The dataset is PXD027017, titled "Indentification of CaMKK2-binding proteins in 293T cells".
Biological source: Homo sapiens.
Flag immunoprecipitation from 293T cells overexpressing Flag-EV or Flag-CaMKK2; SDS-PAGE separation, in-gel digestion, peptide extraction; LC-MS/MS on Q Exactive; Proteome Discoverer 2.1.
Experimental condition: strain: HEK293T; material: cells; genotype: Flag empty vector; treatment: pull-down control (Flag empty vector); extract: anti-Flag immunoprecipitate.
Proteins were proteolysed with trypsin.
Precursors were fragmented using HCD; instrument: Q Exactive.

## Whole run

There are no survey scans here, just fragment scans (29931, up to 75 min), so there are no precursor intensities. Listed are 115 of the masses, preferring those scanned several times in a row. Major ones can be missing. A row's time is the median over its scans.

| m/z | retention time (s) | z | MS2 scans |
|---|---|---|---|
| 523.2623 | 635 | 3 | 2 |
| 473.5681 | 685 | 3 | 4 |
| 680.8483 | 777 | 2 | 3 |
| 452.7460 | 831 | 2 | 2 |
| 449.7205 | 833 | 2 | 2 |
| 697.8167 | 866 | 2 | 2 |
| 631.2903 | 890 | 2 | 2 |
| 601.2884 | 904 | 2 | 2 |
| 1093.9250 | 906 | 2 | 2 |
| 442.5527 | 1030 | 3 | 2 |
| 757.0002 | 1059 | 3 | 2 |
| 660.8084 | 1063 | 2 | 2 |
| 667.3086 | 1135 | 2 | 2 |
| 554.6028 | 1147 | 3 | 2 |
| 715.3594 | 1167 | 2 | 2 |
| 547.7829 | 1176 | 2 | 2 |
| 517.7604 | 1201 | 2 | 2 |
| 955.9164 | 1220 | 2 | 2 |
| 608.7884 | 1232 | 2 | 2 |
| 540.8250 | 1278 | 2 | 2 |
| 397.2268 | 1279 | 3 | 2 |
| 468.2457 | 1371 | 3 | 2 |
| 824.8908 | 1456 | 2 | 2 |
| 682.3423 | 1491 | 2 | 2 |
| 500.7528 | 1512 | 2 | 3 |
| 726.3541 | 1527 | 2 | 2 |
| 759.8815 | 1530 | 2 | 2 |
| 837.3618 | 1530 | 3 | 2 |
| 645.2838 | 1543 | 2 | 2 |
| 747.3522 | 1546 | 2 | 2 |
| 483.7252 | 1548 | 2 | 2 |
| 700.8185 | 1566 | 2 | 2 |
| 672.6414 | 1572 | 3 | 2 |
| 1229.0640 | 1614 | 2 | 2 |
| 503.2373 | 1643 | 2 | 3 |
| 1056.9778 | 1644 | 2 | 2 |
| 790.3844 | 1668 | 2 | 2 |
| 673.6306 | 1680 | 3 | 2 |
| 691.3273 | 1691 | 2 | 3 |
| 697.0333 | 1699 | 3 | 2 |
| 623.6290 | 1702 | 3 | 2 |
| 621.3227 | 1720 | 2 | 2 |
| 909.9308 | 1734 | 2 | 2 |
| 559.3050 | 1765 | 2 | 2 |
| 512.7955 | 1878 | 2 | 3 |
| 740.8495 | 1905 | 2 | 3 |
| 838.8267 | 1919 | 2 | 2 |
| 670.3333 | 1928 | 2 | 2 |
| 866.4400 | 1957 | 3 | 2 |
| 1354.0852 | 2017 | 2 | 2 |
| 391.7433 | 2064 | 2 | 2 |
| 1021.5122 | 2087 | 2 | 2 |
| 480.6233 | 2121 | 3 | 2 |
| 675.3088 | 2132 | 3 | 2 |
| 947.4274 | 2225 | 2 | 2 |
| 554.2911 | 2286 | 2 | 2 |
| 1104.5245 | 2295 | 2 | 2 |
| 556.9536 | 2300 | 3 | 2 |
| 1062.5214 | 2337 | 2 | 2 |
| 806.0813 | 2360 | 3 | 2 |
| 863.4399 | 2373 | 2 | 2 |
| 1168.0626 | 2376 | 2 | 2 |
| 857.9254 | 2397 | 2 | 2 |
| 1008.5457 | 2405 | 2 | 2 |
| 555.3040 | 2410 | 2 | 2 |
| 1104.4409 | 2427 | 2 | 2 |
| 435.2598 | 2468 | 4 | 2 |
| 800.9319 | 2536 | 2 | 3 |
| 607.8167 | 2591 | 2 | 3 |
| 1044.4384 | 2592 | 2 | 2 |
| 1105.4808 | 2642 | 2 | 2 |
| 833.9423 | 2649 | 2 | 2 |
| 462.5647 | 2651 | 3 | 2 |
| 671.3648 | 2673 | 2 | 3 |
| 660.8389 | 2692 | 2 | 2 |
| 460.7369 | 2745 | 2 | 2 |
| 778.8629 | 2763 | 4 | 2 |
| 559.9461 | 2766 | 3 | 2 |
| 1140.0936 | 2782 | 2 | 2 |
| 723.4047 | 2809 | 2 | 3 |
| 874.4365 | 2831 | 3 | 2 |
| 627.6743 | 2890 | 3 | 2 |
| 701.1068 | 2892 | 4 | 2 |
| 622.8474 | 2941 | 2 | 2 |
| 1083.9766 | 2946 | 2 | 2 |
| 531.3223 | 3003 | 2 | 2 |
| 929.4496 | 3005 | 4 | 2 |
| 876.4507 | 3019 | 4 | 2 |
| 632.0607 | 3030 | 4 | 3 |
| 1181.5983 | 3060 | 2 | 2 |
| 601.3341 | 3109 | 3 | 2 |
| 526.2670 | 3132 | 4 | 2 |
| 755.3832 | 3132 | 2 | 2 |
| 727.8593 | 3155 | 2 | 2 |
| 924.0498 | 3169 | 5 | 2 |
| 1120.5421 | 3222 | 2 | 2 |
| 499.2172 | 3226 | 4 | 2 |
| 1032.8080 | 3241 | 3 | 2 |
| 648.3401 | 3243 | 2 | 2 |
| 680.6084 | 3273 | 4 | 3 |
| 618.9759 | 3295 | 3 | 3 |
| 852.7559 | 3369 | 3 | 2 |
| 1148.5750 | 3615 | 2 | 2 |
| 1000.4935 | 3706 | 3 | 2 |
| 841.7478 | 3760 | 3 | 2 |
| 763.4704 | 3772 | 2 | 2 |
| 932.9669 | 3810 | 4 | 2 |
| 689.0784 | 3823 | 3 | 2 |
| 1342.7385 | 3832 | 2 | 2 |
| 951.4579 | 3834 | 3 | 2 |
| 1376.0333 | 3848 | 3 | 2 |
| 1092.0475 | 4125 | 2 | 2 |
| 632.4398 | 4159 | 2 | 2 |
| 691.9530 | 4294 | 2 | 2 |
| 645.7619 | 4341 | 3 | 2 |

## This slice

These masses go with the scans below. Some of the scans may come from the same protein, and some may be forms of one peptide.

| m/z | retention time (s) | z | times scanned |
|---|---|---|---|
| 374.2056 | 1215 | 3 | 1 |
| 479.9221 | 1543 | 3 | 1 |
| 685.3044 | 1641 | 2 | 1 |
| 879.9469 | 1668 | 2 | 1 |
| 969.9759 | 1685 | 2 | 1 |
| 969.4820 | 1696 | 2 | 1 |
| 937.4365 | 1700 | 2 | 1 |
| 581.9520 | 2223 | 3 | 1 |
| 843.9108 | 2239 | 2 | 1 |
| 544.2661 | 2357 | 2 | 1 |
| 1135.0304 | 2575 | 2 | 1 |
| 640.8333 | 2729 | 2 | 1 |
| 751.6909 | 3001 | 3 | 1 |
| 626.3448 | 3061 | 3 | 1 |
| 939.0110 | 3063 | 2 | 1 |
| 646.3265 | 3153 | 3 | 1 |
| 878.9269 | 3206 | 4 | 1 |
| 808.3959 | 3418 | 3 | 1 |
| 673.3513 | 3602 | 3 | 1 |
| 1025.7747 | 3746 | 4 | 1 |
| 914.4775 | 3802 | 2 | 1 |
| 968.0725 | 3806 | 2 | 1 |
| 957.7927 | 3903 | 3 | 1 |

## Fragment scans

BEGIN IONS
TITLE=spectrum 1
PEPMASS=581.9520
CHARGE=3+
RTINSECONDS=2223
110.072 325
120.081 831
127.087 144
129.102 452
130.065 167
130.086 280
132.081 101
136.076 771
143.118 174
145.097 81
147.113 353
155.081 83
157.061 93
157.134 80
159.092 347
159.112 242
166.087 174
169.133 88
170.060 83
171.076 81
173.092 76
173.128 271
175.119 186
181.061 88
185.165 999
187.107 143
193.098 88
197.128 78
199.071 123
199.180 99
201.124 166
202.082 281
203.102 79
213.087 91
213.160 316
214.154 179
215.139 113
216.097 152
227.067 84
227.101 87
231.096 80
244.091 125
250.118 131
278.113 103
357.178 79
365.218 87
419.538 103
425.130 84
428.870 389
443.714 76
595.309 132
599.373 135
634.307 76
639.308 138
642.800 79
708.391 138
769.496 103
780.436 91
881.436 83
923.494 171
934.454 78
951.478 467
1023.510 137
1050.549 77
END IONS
Match: ISNYGWDQSDK[Carbamidomethyl]FVK
Conf.: 0.20
Lower-ranked matches: ISNYGWDQSD[Carbamidomethyl]KFVK 0.20; other 0.60
Protein: Calcyclin-binding protein (CACYBP, Q9HB71), if the peptide is right
Peak assignments (best match): 120.081 (Imm-F) | 129.102 (y1-H2O) | 130.086 (y1-NH3) | 136.076 (Imm-Y) | 147.113 (y1) | 159.092 (Imm-W) | 173.128 (a2) | 197.128 (y3(2+)) | 201.124 (b2) | 1023.510 (y8)

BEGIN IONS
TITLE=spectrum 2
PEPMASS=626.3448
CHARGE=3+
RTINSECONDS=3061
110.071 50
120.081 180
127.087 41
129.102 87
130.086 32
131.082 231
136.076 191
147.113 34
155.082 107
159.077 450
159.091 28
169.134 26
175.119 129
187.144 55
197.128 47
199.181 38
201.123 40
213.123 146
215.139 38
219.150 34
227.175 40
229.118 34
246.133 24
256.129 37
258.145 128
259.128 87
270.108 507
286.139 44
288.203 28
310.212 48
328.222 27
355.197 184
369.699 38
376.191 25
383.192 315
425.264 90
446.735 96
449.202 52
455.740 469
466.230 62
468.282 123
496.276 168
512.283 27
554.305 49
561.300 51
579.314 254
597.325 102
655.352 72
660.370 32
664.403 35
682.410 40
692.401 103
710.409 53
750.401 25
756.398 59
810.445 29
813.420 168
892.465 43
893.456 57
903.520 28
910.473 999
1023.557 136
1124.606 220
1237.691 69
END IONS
Match: SAVPGDLLTLPGTTEHLR
Conf.: 0.99
Lower-ranked matches: none close
Protein: Protein KTI12 homolog (KTI12, Q96EK9)
Peak assignments: 110.071 (Imm-H) | 127.087 (internal PG-CO) | 131.082 (a2) | 155.082 (internal PG) | 159.077 (b2) | 169.134 (internal VP-CO) | 175.119 (y1) | 187.144 (internal LT-CO) | 197.128 (internal VP) | 199.181 (internal LL-CO) | 201.123 (internal DL-CO) | 215.139 (internal LT) | 227.175 (internal LL) | 229.118 (internal DL) | 256.129 (internal PGT) | 258.145 (b3) | 270.108 (internal PGD) | 286.139 (internal GDL) | 288.203 (y2) | 310.212 (internal LLT-H2O) | 328.222 (internal LLT) | 355.197 (b4) | 369.699 (y6-H2O(2+)) | 383.192 (internal PGDL) | 425.264 (y3) | 446.735 (y8-H2O(2+)) | 455.740 (y8(2+)) | 496.276 (internal PGDLL) | 512.283 (y9(2+)) | 554.305 (y4) | 597.325 (internal PGDLLT) | 655.352 (y5) | 756.398 (y6) | 810.445 (y15(2+)) | 813.420 (y7) | 892.465 (y8-H2O) | 893.456 (y8-NH3) | 910.473 (y8) | 1023.557 (y9) | 1124.606 (y10) | 1237.691 (y11)

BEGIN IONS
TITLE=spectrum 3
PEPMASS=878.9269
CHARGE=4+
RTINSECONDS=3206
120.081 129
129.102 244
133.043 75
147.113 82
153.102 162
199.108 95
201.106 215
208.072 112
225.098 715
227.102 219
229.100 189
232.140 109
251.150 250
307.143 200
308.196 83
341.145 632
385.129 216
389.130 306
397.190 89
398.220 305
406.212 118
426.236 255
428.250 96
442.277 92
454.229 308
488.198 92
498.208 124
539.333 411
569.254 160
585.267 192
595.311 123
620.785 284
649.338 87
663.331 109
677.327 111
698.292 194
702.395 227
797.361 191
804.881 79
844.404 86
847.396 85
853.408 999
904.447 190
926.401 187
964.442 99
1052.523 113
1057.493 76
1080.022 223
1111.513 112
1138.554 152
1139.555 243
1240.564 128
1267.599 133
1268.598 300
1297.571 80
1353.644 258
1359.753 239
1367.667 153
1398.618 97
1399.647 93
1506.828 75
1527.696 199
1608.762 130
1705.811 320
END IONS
Match: no peptide assigned

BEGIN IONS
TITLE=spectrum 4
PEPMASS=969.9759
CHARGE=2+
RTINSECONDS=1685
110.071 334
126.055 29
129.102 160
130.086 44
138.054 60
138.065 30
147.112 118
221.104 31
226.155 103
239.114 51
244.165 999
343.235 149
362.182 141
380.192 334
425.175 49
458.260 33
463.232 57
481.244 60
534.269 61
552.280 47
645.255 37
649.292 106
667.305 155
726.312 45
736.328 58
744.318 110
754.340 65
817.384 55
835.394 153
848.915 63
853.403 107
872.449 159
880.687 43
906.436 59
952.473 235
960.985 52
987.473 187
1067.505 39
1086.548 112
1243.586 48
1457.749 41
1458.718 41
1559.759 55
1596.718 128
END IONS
Match: ELHTADSVVN[Deamidated]GSAQADVPK
Conf.: 0.99
Lower-ranked matches: none close
Protein: Protein KTI12 homolog (KTI12, Q96EK9)
Peak assignments: 110.071 (Imm-H) | 129.102 (y1-H2O) | 130.086 (y1-NH3) | 147.112 (y1) | 221.104 (internal HT-H2O) | 226.155 (y2-H2O) | 239.114 (internal HT) | 244.165 (y2) | 343.235 (y3) | 362.182 (b3-H2O) | 380.192 (b3) | 425.175 (internal HTAD) | 458.260 (y4) | 463.232 (b4-H2O) | 481.244 (b4) | 534.269 (b5-H2O) | 552.280 (b5) | 649.292 (b6-H2O) | 667.305 (b6) | 736.328 (b7-H2O) | 754.340 (b7) | 835.394 (b8-H2O) | 848.915 (y17(2+)) | 853.403 (b8) | 872.449 (y9) | 952.473 (b9) | 960.985 (precursor-H2O(2+)) | 987.473 (y10) | 1067.505 (b10) | 1086.548 (y11) | 1458.718 (y15) | 1559.759 (y16) | 1596.718 (b16)

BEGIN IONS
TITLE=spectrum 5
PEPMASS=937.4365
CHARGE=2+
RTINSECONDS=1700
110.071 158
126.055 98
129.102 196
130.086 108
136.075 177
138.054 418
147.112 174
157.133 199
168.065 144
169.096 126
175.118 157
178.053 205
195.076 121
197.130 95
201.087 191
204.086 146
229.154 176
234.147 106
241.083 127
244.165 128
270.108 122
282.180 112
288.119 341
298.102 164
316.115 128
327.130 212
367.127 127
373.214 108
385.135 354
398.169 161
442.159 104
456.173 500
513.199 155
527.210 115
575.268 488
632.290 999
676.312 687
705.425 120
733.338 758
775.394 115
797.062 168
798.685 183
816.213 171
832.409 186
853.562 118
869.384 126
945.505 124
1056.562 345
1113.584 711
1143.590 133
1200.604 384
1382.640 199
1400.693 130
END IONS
Match: EESGAAESPALVTPD[Carbamidomethyl]SEK
Conf.: 0.20
Lower-ranked matches: EESGAAESPALVTPDSE[Carbamidomethyl]K 0.15; other 0.65
Protein: Protein KTI12 homolog (KTI12, Q96EK9), if the peptide is right
Peak assignments (best match): 129.102 (y1-H2O) | 130.086 (y1-NH3) | 147.112 (y1) | 241.083 (b2-H2O) | 270.108 (internal AES-H2O) | 282.180 (internal PAL) | 288.119 (internal AES) | 385.135 (b4-H2O) | 456.173 (b5-H2O) | 527.210 (b6-H2O) | 632.290 (y5) | 733.338 (y6) | 832.409 (y7) | 945.505 (y8) | 1113.584 (y10) | 1200.604 (y11) | 1400.693 (y13)

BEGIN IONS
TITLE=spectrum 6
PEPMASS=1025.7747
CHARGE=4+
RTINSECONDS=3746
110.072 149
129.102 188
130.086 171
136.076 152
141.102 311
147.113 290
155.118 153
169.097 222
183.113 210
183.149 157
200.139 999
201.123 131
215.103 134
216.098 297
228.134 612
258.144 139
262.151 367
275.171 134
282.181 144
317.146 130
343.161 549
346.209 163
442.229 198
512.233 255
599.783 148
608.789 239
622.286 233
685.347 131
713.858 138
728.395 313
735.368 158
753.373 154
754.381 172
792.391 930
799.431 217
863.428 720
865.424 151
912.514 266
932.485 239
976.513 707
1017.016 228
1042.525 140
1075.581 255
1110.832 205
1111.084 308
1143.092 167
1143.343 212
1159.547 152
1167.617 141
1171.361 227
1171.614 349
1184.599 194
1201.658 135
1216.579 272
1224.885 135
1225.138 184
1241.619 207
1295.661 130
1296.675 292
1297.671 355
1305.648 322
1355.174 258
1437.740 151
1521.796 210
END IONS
Match: APPPH[Carbamidomethyl]QSTQSQPLASGSFLHQLDQVTSQVLAGLM[Oxidation]EAQK
Conf.: 0.30
Lower-ranked matches: other 0.70
Protein: Protein KTI12 homolog (KTI12, Q96EK9), if the peptide is right
Peak assignments: 110.072 (Imm-H) | 129.102 (y1-H2O) | 130.086 (y1-NH3) | 141.102 (a2) | 147.113 (y1) | 169.097 (b2) | 216.098 (internal ASG) | 258.144 (y2-NH3) | 275.171 (y2) | 282.181 (internal PLA) | 317.146 (internal QST) | 343.161 (internal DQV) | 346.209 (y3) | 599.783 (b11-H2O(2+)) | 608.789 (b11(2+)) | 622.286 (y5) | 685.347 (b6) | 713.858 (b13(2+)) | 728.395 (y7-CH4SO) | 735.368 (y6) | 792.391 (y7) | 799.431 (y8-CH4SO) | 863.428 (y8) | 912.514 (y9-CH4SO) | 976.513 (y9) | 1075.581 (y10) | 1216.579 (b11) | 1241.619 (b23(2+)) | 1305.648 (b24(2+)) | 1355.174 (b25(2+))

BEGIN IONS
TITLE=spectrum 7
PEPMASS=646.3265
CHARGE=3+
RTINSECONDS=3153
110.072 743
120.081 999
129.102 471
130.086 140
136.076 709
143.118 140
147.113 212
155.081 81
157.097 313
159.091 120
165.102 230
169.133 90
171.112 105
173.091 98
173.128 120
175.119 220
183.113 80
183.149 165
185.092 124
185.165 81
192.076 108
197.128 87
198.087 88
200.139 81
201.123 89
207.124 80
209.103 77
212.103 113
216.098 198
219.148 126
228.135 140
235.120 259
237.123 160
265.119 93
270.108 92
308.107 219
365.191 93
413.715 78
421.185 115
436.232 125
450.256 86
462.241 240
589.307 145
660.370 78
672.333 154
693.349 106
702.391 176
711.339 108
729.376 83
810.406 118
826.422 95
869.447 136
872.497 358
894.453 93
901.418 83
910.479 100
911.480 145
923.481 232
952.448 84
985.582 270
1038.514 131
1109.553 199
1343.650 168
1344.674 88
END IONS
Match: HSFLESEALPPWSPPSR
Conf.: 0.90
Lower-ranked matches: none close
Protein: Microtubule-associated protein 9 (MAP9, Q49MG5)
Peak assignments: 110.072 (Imm-H) | 120.081 (Imm-F) | 159.091 (Imm-W) | 175.119 (y1) | 365.191 (y6(2+)) | 413.715 (y7(2+)) | 462.241 (y8(2+)) | 729.376 (y6) | 826.422 (y7) | 901.418 (b8) | 923.481 (y8)

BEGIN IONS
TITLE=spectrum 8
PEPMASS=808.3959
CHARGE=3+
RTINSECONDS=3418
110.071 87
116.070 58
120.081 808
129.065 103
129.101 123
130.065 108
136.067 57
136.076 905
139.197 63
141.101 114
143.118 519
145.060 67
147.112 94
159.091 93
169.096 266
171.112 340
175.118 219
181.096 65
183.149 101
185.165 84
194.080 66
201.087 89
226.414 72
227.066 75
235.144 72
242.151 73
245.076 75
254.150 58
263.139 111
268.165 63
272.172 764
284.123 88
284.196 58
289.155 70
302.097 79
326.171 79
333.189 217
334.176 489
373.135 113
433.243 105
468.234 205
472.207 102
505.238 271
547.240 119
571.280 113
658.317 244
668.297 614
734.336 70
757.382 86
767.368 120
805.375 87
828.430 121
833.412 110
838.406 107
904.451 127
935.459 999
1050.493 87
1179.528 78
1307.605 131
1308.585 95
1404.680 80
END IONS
Match: AVYVVDDAAVLGAEDPAVYGDSAR
Conf.: 0.99
Lower-ranked matches: none close
Protein: Protein KTI12 homolog (KTI12, Q96EK9)
Peak assignments: 129.065 (internal GA) | 136.076 (Imm-Y) | 141.101 (internal PA-CO) | 143.118 (a2) | 169.096 (internal PA) | 171.112 (b2) | 175.118 (y1) | 201.087 (internal AE) | 227.066 (internal ED-H2O) | 235.144 (internal VY-CO) | 242.151 (internal AAV) | 245.076 (internal ED) | 263.139 (internal VY) | 268.165 (internal PAV) | 284.123 (internal DPA) | 284.196 (internal AVL) | 302.097 (internal DDA) | 333.189 (y3) | 334.176 (b3) | 373.135 (internal DDAA) | 433.243 (b4) | 468.234 (y9(2+)) | 505.238 (y5) | 668.297 (y6) | 767.368 (y7) | 833.412 (b8) | 838.406 (y8) | 904.451 (b9) | 935.459 (y9) | 1050.493 (y10) | 1179.528 (y11) | 1307.605 (y13)

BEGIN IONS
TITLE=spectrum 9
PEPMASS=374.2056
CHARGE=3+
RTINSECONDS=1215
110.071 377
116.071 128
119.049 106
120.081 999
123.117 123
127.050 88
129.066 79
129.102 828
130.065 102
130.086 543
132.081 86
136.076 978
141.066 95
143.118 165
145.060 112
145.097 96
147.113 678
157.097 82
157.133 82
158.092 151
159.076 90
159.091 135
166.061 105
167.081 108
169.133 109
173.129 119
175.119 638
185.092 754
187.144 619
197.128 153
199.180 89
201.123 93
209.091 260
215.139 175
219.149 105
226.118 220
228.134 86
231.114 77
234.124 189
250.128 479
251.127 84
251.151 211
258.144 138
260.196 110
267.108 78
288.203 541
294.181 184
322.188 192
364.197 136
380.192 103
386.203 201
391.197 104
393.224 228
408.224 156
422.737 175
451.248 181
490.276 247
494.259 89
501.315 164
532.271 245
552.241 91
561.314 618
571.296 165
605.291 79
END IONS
Match: KGEALQAFEK
Conf.: 0.90
Lower-ranked matches: none close
Protein: Microtubule-associated protein 9 (MAP9, Q49MG5)
Peak assignments: 120.081 (Imm-F) | 129.102 (y1-H2O) | 130.086 (y1-NH3) | 147.113 (y1) | 185.092 (b4-NH3(2+)) | 258.144 (y2-H2O) | 386.203 (b4) | 494.259 (y4) | 605.291 (y5-NH3)

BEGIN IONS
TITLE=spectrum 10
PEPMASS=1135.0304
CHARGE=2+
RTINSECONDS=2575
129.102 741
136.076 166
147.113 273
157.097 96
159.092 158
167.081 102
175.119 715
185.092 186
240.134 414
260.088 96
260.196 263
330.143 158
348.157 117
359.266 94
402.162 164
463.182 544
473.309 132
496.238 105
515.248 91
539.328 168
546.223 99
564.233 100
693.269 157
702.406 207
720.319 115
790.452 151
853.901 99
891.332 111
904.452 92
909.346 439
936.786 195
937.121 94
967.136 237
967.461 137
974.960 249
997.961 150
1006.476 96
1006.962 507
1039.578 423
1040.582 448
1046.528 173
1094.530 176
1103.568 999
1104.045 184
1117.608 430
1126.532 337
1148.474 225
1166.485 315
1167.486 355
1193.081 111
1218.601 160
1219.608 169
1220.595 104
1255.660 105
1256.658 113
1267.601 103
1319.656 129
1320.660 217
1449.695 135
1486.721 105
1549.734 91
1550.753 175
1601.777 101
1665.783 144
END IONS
Match: EKPSYDTETDPSEGLM[Oxidation]NVLK
Conf.: 0.99
Lower-ranked matches: none close
Protein: Calcyclin-binding protein (CACYBP, Q9HB71)
Peak assignments: 129.102 (y1-H2O) | 136.076 (Imm-Y) | 147.113 (y1) | 240.134 (b2-H2O) | 260.196 (y2) | 330.143 (internal PSY-H2O) | 348.157 (internal PSY) | 359.266 (y3) | 463.182 (internal PSYD) | 473.309 (y4) | 564.233 (internal PSYDT) | 693.269 (internal PSYDTE) | 720.319 (b6) | 790.452 (y7) | 997.961 (y18-NH3(2+)) | 1006.476 (y18(2+)) | 1039.578 (y10-CH4SO) | 1040.582 (y10-CH4SO+i) | 1103.568 (y10) | 1126.532 (precursor-NH3(2+)) | 1148.474 (b10-H2O) | 1166.485 (b10) | 1167.486 (b10+i) | 1218.601 (y11) | 1219.608 (y11+i) | 1255.660 (y12-CH4SO) | 1256.658 (y12-CH4SO+i) | 1319.656 (y12) | 1549.734 (y14)

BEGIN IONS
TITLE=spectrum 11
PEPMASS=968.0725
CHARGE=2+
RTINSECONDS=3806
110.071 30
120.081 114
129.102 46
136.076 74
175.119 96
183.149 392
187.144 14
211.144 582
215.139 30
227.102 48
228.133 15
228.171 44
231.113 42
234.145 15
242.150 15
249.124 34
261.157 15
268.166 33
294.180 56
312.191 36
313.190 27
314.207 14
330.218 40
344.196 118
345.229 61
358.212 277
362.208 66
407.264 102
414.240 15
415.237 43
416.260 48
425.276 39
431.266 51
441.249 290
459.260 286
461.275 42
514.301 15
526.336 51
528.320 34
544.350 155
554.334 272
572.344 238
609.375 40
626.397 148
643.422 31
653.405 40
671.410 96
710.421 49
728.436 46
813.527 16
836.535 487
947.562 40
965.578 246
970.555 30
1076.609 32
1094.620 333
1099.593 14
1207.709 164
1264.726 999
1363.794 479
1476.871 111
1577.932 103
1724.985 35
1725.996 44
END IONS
Match: PLFTLVGLEEPLPLAGIR
Conf.: 0.99
Lower-ranked matches: none close
Protein: Protein KTI12 homolog (KTI12, Q96EK9)
Peak assignments: 120.081 (Imm-F) | 175.119 (y1) | 183.149 (a2) | 187.144 (internal TL-CO) | 211.144 (b2) | 215.139 (internal TL) | 227.102 (internal EP) | 231.113 (internal FT-H2O) | 242.150 (internal LAG) | 249.124 (internal FT) | 314.207 (internal TLV) | 330.218 (a3) | 344.196 (internal LFT-H2O) | 358.212 (b3) | 362.208 (internal LFT) | 416.260 (y4) | 431.266 (a4) | 441.249 (b4-H2O) | 459.260 (b4) | 461.275 (internal FTLV) | 544.350 (a5) | 554.334 (b5-H2O) | 572.344 (b5) | 609.375 (y6-NH3) | 626.397 (y6) | 643.422 (a6) | 653.405 (b6-H2O) | 671.410 (b6) | 710.421 (b7-H2O) | 728.436 (b7) | 836.535 (y8) | 947.562 (y9-H2O) | 965.578 (y9) | 970.555 (b9) | 1076.609 (y10-H2O) | 1094.620 (y10) | 1099.593 (b10) | 1207.709 (y11) | 1264.726 (y12) | 1363.794 (y13) | 1476.871 (y14) | 1577.932 (y15) | 1724.985 (y16) | 1725.996 (y16+i)

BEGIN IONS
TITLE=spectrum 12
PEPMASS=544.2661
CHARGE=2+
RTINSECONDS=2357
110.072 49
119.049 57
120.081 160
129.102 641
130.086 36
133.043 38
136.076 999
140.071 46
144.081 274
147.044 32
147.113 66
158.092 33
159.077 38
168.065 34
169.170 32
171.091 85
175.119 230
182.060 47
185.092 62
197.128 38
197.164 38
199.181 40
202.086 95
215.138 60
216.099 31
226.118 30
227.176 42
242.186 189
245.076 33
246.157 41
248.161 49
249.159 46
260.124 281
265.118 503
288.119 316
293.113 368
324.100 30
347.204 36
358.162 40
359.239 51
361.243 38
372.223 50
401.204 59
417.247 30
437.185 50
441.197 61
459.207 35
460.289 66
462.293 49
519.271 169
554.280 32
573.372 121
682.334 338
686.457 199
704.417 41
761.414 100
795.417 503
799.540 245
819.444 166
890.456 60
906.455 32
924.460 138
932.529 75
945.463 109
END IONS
Match: YELYC[Carbamidomethyl]LAR
Conf.: 0.99
Lower-ranked matches: none close
Protein: Protein KTI12 homolog (KTI12, Q96EK9)
Peak assignments: 133.043 (Imm-C(cam)) | 136.076 (Imm-Y) | 158.092 (y1-NH3) | 175.119 (y1) | 246.157 (y2) | 265.118 (a2) | 293.113 (b2) | 324.100 (internal YC[Carbamidomethyl]) | 359.239 (y3) | 437.185 (internal LYC[Carbamidomethyl]) | 519.271 (y4) | 682.334 (y5) | 795.417 (y6) | 906.455 (y7-H2O) | 924.460 (y7)

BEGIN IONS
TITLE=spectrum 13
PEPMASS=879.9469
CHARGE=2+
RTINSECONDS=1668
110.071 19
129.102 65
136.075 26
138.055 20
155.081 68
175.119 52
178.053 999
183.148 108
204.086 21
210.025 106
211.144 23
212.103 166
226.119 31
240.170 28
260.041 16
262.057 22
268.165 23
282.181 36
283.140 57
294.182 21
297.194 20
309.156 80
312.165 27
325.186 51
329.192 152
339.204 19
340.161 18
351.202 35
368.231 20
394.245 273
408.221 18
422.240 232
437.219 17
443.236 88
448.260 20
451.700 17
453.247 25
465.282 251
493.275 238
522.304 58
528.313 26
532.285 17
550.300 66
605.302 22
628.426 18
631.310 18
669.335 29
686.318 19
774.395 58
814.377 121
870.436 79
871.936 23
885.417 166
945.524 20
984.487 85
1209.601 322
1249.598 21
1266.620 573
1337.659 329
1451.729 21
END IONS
Match: PGGPIAGPQVAGANENPGR
Conf.: 0.99
Lower-ranked matches: none close
Protein: Protein KTI12 homolog (KTI12, Q96EK9)
Peak assignments: 155.081 (b2) | 175.119 (y1) | 183.148 (internal PI-CO) | 211.144 (internal PI) | 212.103 (b3) | 226.119 (internal PQ) | 268.165 (internal GPI) | 282.181 (internal PIA) | 283.140 (internal GPQ) | 309.156 (b4) | 312.165 (y3-NH3) | 325.186 (internal PQV) | 329.192 (y3) | 339.204 (internal GPIA) | 394.245 (a5) | 422.240 (b5) | 443.236 (y4) | 453.247 (internal PQVAG) | 465.282 (a6) | 493.275 (b6) | 522.304 (a7) | 532.285 (b7-H2O) | 550.300 (b7) | 605.302 (y12(2+)) | 669.335 (y14(2+)) | 686.318 (y6) | 774.395 (y16(2+)) | 814.377 (y8) | 885.417 (y9) | 945.524 (b11) | 984.487 (y10) | 1209.601 (y12) | 1249.598 (y13-NH3) | 1266.620 (y13) | 1337.659 (y14)

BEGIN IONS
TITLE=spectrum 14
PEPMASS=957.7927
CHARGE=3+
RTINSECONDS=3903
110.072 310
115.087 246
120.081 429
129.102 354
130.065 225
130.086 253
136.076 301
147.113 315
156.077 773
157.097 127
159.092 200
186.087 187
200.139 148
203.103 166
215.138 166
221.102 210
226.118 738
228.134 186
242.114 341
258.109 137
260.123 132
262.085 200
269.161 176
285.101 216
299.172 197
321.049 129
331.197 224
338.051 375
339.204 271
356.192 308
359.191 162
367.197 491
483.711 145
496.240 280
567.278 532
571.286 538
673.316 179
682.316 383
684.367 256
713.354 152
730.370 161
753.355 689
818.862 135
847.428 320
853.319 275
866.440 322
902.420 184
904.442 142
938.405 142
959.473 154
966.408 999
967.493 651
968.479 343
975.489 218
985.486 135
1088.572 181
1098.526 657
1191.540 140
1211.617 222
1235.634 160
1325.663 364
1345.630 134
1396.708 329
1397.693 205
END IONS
Match: M[Oxidation]HPNNENLPQLANM[Oxidation]FLQYLSQSLH
Conf.: 0.99
Lower-ranked matches: none close
Protein: Protein KTI12 homolog (KTI12, Q96EK9)
Peak assignments: 110.072 (Imm-H) | 120.081 (Imm-F) | 136.076 (Imm-Y) | 156.077 (y1) | 221.102 (b2-CH4SO) | 269.161 (y2) | 285.101 (b2) | 299.172 (internal LAN) | 339.204 (internal LPQ) | 356.192 (y3) | 483.711 (b8(2+)) | 571.286 (y5) | 682.316 (internal PNNENL) | 684.367 (y6) | 818.862 (b14(2+)) | 847.428 (y7) | 853.319 (b7) | 966.408 (b8) | 975.489 (y8) | 1088.572 (y9) | 1235.634 (y10)

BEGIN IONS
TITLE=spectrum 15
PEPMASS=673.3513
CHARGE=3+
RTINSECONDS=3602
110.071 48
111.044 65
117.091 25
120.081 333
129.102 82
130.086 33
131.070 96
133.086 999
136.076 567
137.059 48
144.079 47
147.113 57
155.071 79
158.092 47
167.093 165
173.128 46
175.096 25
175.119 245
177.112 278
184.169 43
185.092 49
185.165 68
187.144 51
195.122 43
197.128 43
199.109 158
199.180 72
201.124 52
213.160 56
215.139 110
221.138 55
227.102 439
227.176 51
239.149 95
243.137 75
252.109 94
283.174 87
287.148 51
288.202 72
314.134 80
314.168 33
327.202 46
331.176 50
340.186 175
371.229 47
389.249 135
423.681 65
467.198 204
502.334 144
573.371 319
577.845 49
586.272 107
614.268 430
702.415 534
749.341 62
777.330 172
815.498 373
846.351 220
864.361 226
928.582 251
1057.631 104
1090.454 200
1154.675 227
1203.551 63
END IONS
Match: H[Carbamidomethyl]GSGAFYSPELLEALTLR
Conf.: 0.55
Lower-ranked matches: [Carbamidomethyl]-HGSGAFYSPELLEALTLR 0.15; other 0.30
Protein: Protein KTI12 homolog (KTI12, Q96EK9), if the peptide is right
Peak assignments (best match): 110.071 (Imm-H) | 120.081 (Imm-F) | 136.076 (Imm-Y) | 158.092 (y1-NH3) | 167.093 (a1) | 175.119 (y1) | 185.092 (internal SP) | 187.144 (internal LT-CO) | 197.128 (internal LT-H2O) | 199.109 (internal PE-CO) | 199.180 (internal LL-CO) | 215.139 (internal LT) | 227.102 (internal PE) | 227.176 (internal LL) | 252.109 (b2) | 288.202 (y2) | 314.134 (internal SPE) | 314.168 (internal LEA) | 340.186 (internal PEL) | 389.249 (y3) | 423.681 (b8-H2O(2+)) | 467.198 (b5) | 502.334 (y4) | 573.371 (y5) | 577.845 (y10(2+)) | 586.272 (a6) | 614.268 (b6) | 702.415 (y6) | 749.341 (a7) | 777.330 (b7) | 815.498 (y7) | 846.351 (b8-H2O) | 864.361 (b8) | 928.582 (y8) | 1057.631 (y9) | 1090.454 (b10) | 1154.675 (y10) | 1203.551 (b11)

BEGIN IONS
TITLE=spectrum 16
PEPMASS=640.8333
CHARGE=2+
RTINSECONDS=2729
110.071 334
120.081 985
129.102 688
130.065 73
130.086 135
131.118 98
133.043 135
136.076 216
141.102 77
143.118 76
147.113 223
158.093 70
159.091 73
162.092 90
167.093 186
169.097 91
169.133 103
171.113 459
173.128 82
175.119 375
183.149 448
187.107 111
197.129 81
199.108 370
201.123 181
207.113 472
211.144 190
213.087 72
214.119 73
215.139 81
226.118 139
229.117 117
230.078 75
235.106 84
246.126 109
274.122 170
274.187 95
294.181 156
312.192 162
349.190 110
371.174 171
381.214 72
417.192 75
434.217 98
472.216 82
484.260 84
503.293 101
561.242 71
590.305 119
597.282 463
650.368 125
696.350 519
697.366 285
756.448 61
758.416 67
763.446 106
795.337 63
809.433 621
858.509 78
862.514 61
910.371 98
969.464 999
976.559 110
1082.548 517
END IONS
Match: TPLC[Carbamidomethyl]LVYC[Carbamidomethyl]VR
Conf.: 0.90
Lower-ranked matches: none close
Protein: Protein KTI12 homolog (KTI12, Q96EK9)
Peak assignments: 133.043 (Imm-C(cam)) | 136.076 (Imm-Y) | 158.093 (y1-NH3) | 171.113 (a2) | 175.119 (y1) | 183.149 (internal PL-CO) | 199.108 (b2) | 211.144 (internal PL) | 246.126 (internal LC[Carbamidomethyl]-CO) | 274.122 (internal LC[Carbamidomethyl]) | 274.187 (y2) | 294.181 (b3-H2O) | 312.192 (b3) | 371.174 (internal PLC[Carbamidomethyl]) | 417.192 (y3-NH3) | 434.217 (y3) | 484.260 (internal PLC[Carbamidomethyl]L) | 590.305 (y9(2+)) | 597.282 (y4) | 696.350 (y5) | 809.433 (y6) | 969.464 (y7) | 1082.548 (y8)

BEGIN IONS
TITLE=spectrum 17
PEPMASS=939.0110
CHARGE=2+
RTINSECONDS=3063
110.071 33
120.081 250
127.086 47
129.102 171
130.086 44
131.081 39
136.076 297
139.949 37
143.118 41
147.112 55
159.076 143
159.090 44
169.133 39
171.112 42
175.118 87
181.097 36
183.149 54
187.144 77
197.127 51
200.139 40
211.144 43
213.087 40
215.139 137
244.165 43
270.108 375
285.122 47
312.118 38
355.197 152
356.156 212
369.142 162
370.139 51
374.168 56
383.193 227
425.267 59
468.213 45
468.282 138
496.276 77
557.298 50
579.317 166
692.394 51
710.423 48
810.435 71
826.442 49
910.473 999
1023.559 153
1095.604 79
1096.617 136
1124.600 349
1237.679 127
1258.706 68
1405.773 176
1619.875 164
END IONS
The same neutral mass as scan 2, in a different charge state and at about the same time. Recurring here: that scan's b4, y1, y3, y8, y9, y10, y11 and y15(2+).
Match: SAVPGDLLTLPGTTEHLR
Conf.: 0.99
Lower-ranked matches: none close
Protein: Protein KTI12 homolog (KTI12, Q96EK9)
Peak assignments: 110.071 (Imm-H) | 131.081 (a2) | 159.076 (b2) | 175.118 (y1) | 270.108 (internal PGD) | 355.197 (b4) | 383.193 (internal PGDL) | 425.267 (y3) | 496.276 (internal PGDLL) | 810.435 (y15(2+)) | 910.473 (y8) | 1023.559 (y9) | 1124.600 (y10) | 1237.679 (y11) | 1619.875 (y15)

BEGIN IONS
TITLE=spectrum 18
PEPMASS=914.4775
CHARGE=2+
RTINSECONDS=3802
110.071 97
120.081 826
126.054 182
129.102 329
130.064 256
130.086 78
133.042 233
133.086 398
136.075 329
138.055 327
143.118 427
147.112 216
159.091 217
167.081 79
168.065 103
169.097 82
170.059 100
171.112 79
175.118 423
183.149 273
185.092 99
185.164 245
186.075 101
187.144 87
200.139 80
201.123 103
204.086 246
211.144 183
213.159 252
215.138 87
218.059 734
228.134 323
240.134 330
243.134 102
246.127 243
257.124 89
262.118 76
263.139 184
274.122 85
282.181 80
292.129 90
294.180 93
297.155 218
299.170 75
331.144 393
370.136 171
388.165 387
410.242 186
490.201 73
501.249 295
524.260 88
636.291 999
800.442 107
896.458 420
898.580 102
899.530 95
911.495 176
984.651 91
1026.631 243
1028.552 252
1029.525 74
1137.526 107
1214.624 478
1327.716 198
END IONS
Match: [Carbamidomethyl]-LGC[Carbamidomethyl]LIWEVFNGPLPR
Conf.: 0.85
Lower-ranked matches: other 0.15
Protein: N-terminal kinase-like protein (SCYL1, Q96KG9)
Peak assignments: 120.081 (Imm-F) | 133.042 (Imm-C(cam)) | 143.118 (a1) | 159.091 (Imm-W) | 171.112 (b1) | 175.118 (y1) | 200.139 (a2) | 228.134 (b2) | 331.144 (internal GC[Carbamidomethyl]L) | 388.165 (b3) | 501.249 (b4) | 800.442 (y7) | 1028.552 (y9) | 1214.624 (y10) | 1327.716 (y11)

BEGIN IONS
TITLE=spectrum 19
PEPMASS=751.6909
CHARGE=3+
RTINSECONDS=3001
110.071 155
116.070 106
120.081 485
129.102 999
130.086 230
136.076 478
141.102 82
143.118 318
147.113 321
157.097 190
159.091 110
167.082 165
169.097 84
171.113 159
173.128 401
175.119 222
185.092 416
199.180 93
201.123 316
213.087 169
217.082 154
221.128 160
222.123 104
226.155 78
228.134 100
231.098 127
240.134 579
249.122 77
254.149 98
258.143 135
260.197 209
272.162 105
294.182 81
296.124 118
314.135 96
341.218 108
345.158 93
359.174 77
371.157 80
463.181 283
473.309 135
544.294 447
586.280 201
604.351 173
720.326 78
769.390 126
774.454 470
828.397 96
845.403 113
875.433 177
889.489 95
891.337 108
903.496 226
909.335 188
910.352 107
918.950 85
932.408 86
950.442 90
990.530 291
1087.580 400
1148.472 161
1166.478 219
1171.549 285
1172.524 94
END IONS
Compared with scan 10, this peptide measures about 16.00 Da lighter. Recurring here: scan 10's b6, b10, y1, y2 and y4. Shifted by that mass: that scan's y7 to 774.454, y10 to 1087.580.
Match: EKPSYDTETDPSEGLMNVLK
Conf.: 0.99
Lower-ranked matches: none close
Protein: Calcyclin-binding protein (CACYBP, Q9HB71)
Peak assignments: 129.102 (y1-H2O) | 130.086 (y1-NH3) | 136.076 (Imm-Y) | 147.113 (y1) | 169.097 (b3-H2O(2+)) | 240.134 (b2-H2O) | 258.143 (b2) | 260.197 (y2) | 296.124 (internal TDP-H2O) | 314.135 (internal TDP) | 345.158 (internal MNV) | 359.174 (internal LMN) | 371.157 (internal PSEG) | 463.181 (internal PSYD) | 473.309 (y4) | 544.294 (y10(2+)) | 604.351 (y5) | 720.326 (b6) | 774.454 (y7) | 903.496 (y8) | 932.408 (b8-H2O) | 990.530 (y9) | 1087.580 (y10) | 1148.472 (b10-H2O) | 1166.478 (b10)

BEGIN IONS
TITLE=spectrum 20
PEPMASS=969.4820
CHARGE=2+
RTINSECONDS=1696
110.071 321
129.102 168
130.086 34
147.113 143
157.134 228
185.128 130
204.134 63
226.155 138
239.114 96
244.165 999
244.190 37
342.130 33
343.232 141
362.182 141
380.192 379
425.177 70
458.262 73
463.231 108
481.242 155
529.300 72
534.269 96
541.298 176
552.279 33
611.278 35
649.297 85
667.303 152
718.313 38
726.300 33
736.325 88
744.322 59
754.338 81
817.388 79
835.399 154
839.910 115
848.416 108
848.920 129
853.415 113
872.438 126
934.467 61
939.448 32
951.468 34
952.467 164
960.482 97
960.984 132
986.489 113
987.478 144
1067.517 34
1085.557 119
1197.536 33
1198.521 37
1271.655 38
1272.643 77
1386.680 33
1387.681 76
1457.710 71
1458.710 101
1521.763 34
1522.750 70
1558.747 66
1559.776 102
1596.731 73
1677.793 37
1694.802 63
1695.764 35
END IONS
Relative to scan 4, the neutral mass is about 0.99 Da lighter. Recurring here: that scan's b7, b8, b9, y1, y2, y3, y4 and y9. Moved by the same mass, divided by the ion's charge: that scan's y10 to 986.489, y11 to 1085.557, y15 to 1457.710, y16 to 1558.747, y17(2+) to 848.416.
Match: ELHTADSVVNGSAQADVPK
Conf.: 0.99
Lower-ranked matches: none close
Protein: Protein KTI12 homolog (KTI12, Q96EK9)
Peak assignments: 110.071 (Imm-H) | 129.102 (y1-H2O) | 130.086 (y1-NH3) | 147.113 (y1) | 226.155 (y2-H2O) | 239.114 (internal HT) | 244.165 (y2) | 343.232 (y3) | 362.182 (b3-H2O) | 380.192 (b3) | 425.177 (internal HTAD) | 458.262 (y4) | 463.231 (b4-H2O) | 481.242 (b4) | 529.300 (y5) | 534.269 (b5-H2O) | 552.279 (b5) | 649.297 (b6-H2O) | 667.303 (b6) | 736.325 (b7-H2O) | 754.338 (b7) | 835.399 (b8-H2O) | 839.910 (y17-NH3(2+)) | 848.416 (y17(2+)) | 848.920 (y17(2+)+i) | 853.415 (b8) | 872.438 (y9) | 934.467 (b9-H2O) | 952.467 (b9) | 960.482 (precursor-H2O(2+)) | 960.984 (precursor-NH3(2+)) | 986.489 (y10) | 1085.557 (y11) | 1271.655 (y13) | 1386.680 (y14) | 1457.710 (y15) | 1458.710 (y15+i) | 1558.747 (y16) | 1677.793 (b17-NH3) | 1694.802 (b17)

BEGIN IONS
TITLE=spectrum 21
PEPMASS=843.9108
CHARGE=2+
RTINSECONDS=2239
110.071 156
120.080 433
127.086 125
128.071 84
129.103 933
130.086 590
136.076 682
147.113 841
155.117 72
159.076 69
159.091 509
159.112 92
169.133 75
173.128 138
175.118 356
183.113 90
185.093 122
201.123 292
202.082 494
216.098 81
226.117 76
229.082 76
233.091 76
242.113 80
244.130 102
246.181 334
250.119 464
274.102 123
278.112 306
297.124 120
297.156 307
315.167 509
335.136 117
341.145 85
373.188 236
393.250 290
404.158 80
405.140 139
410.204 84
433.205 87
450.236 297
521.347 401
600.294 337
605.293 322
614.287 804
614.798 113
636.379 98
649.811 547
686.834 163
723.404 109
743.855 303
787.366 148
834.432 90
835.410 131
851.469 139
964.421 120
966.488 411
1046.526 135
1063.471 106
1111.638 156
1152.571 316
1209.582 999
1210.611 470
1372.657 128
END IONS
Match: ISNYGWDQSDKFVK
Conf.: 0.99
Lower-ranked matches: none close
Protein: Calcyclin-binding protein (CACYBP, Q9HB71)
Peak assignments: 120.080 (Imm-F) | 129.103 (y1-H2O) | 130.086 (y1-NH3) | 136.076 (Imm-Y) | 147.113 (y1) | 159.091 (Imm-W) | 173.128 (a2) | 183.113 (b2-H2O) | 201.123 (b2) | 202.082 (internal SN) | 216.098 (internal QS) | 244.130 (internal DK) | 246.181 (y2) | 250.119 (internal NY-CO) | 278.112 (internal NY) | 297.156 (b3-H2O) | 315.167 (b3) | 335.136 (internal NYG) | 393.250 (y3) | 521.347 (y4) | 605.293 (y10(2+)) | 636.379 (y5) | 686.834 (y11(2+)) | 723.404 (y6) | 743.855 (y12(2+)) | 787.366 (y13(2+)) | 834.432 (y7-NH3) | 835.410 (precursor-NH3(2+)) | 851.469 (y7) | 964.421 (b8) | 966.488 (y8) | 1152.571 (y9) | 1209.582 (y10) | 1372.657 (y11)

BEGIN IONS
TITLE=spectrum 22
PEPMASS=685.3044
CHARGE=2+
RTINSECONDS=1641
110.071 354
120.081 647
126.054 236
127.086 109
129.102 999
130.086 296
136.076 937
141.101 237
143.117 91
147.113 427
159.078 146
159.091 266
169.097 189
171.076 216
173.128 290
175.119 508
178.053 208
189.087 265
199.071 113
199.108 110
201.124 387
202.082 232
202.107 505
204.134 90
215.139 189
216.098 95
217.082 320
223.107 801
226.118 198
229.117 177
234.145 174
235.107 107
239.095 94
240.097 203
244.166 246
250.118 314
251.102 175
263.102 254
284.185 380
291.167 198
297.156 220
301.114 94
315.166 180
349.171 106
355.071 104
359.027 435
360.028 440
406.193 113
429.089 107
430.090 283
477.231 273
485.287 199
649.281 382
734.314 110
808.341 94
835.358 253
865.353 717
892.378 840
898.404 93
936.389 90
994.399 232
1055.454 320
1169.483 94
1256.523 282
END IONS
Relative to scan 21, the neutral mass is about 317.21 Da lighter. The peaks in common include that scan's b2, b3 and y1. Moved by the same mass: scan 21's y8 to 649.281 (y5 here), y9 to 835.358 (y6 here), y10 to 892.378 (y7 here), y11 to 1055.454 (y8 here).
Match: ISNYGWD[Carbamidomethyl]QSDK
Conf.: 0.70
Lower-ranked matches: other 0.30
Protein: Calcyclin-binding protein (CACYBP, Q9HB71), if the peptide is right
Peak assignments: 129.102 (y1-H2O) | 130.086 (y1-NH3) | 136.076 (Imm-Y) | 147.113 (y1) | 159.091 (Imm-W) | 173.128 (a2) | 201.124 (b2) | 297.156 (b3-H2O) | 315.166 (b3) | 349.171 (y3) | 477.231 (y4) | 649.281 (y5) | 835.358 (y6) | 892.378 (y7) | 1055.454 (y8) | 1169.483 (y9) | 1256.523 (y10)

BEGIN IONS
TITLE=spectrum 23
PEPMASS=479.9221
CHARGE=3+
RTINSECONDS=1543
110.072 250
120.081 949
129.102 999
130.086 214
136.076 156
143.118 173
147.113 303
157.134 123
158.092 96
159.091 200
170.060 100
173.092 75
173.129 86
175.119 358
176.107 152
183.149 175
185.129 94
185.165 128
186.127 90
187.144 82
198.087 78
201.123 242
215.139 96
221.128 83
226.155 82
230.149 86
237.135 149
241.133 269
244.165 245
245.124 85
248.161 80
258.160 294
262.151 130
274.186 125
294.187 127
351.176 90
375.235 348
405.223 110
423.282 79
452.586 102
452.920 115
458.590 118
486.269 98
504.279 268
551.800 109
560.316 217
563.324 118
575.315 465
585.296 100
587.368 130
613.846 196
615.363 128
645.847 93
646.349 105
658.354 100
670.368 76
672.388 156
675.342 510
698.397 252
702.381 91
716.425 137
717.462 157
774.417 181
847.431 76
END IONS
Match: FTRPLTM[Oxidation]AELSR
Conf.: 0.99
Lower-ranked matches: none close
Protein: Protein KTI12 homolog (KTI12, Q96EK9)
Peak assignments: 120.081 (Imm-F) | 158.092 (y1-NH3) | 175.119 (y1) | 221.128 (a2) | 245.124 (y2-NH3) | 262.151 (y2) | 375.235 (y3) | 405.223 (b3) | 458.590 (precursor-CH4SO(3+)) | 486.269 (y4-H2O) | 504.279 (y4) | 575.315 (y5) | 587.368 (a5) | 613.846 (y11-CH4SO(2+)) | 615.363 (b5) | 645.847 (y11(2+)) | 646.349 (y11(2+)+i) | 658.354 (y6-CH4SO) | 698.397 (b6-H2O)

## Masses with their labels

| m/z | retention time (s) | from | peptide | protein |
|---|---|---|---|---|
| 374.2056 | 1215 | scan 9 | KGEALQAFEK | MAP9 |
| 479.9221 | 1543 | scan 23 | FTRPLTM[Oxidation]AELSR | KTI12 |
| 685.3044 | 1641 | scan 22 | ISNYGWD[Carbamidomethyl]QSDK (uncertain) | CACYBP, if the peptide is right |
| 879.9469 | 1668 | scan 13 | PGGPIAGPQVAGANENPGR | KTI12 |
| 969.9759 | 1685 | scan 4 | ELHTADSVVN[Deamidated]GSAQADVPK | KTI12 |
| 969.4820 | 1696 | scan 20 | ELHTADSVVNGSAQADVPK | KTI12 |
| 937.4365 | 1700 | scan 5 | EESGAAESPALVTPD[Carbamidomethyl]SEK (only a guess) | KTI12, if the peptide is right |
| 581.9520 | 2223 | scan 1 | ISNYGWDQSDK[Carbamidomethyl]FVK (only a guess) | CACYBP, if the peptide is right |
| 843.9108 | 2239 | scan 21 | ISNYGWDQSDKFVK | CACYBP |
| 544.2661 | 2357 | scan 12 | YELYC[Carbamidomethyl]LAR | KTI12 |
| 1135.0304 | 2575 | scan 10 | EKPSYDTETDPSEGLM[Oxidation]NVLK | CACYBP |
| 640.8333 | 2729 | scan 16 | TPLC[Carbamidomethyl]LVYC[Carbamidomethyl]VR | KTI12 |
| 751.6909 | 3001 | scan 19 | EKPSYDTETDPSEGLMNVLK | CACYBP |
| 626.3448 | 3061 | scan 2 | SAVPGDLLTLPGTTEHLR | KTI12 |
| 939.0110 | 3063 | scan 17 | SAVPGDLLTLPGTTEHLR | KTI12 |
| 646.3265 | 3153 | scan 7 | HSFLESEALPPWSPPSR | MAP9 |
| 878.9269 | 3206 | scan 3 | not assigned | - |
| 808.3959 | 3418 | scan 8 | AVYVVDDAAVLGAEDPAVYGDSAR | KTI12 |
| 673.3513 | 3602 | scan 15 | H[Carbamidomethyl]GSGAFYSPELLEALTLR (uncertain) | KTI12, if the peptide is right |
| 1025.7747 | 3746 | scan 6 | APPPH[Carbamidomethyl]QSTQSQPLASGSFLHQLDQVTSQVLAGLM[Oxidation]EAQK (only a guess) | KTI12, if the peptide is right |
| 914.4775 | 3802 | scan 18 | [Carbamidomethyl]-LGC[Carbamidomethyl]LIWEVFNGPLPR | SCYL1 |
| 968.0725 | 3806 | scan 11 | PLFTLVGLEEPLPLAGIR | KTI12 |
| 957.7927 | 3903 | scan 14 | M[Oxidation]HPNNENLPQLANM[Oxidation]FLQYLSQSLH | KTI12 |

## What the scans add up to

- Scans 2, 4, 8, 11, 12, 13, 14, 16, 17, 20 and 23: 9 peptides of Protein KTI12 homolog (KTI12, Q96EK9). These scans cover residues 31-54, 89-96, 100-128, 154-172, 228-245, 291-320 and 331-354 of its 354 residues. Scans 5, 6 and 15 may belong here too.
- Scans 7 and 9: 2 peptides of Microtubule-associated protein 9 (MAP9, Q49MG5). These scans cover residues 509-518 and 624-640 of its 647 residues.
- Scans 10, 19 and 21: 2 peptides of Calcyclin-binding protein (CACYBP, Q9HB71). These scans cover residues 75-88 and 177-196 of its 228 residues. Scans 1 and 22 may belong here too.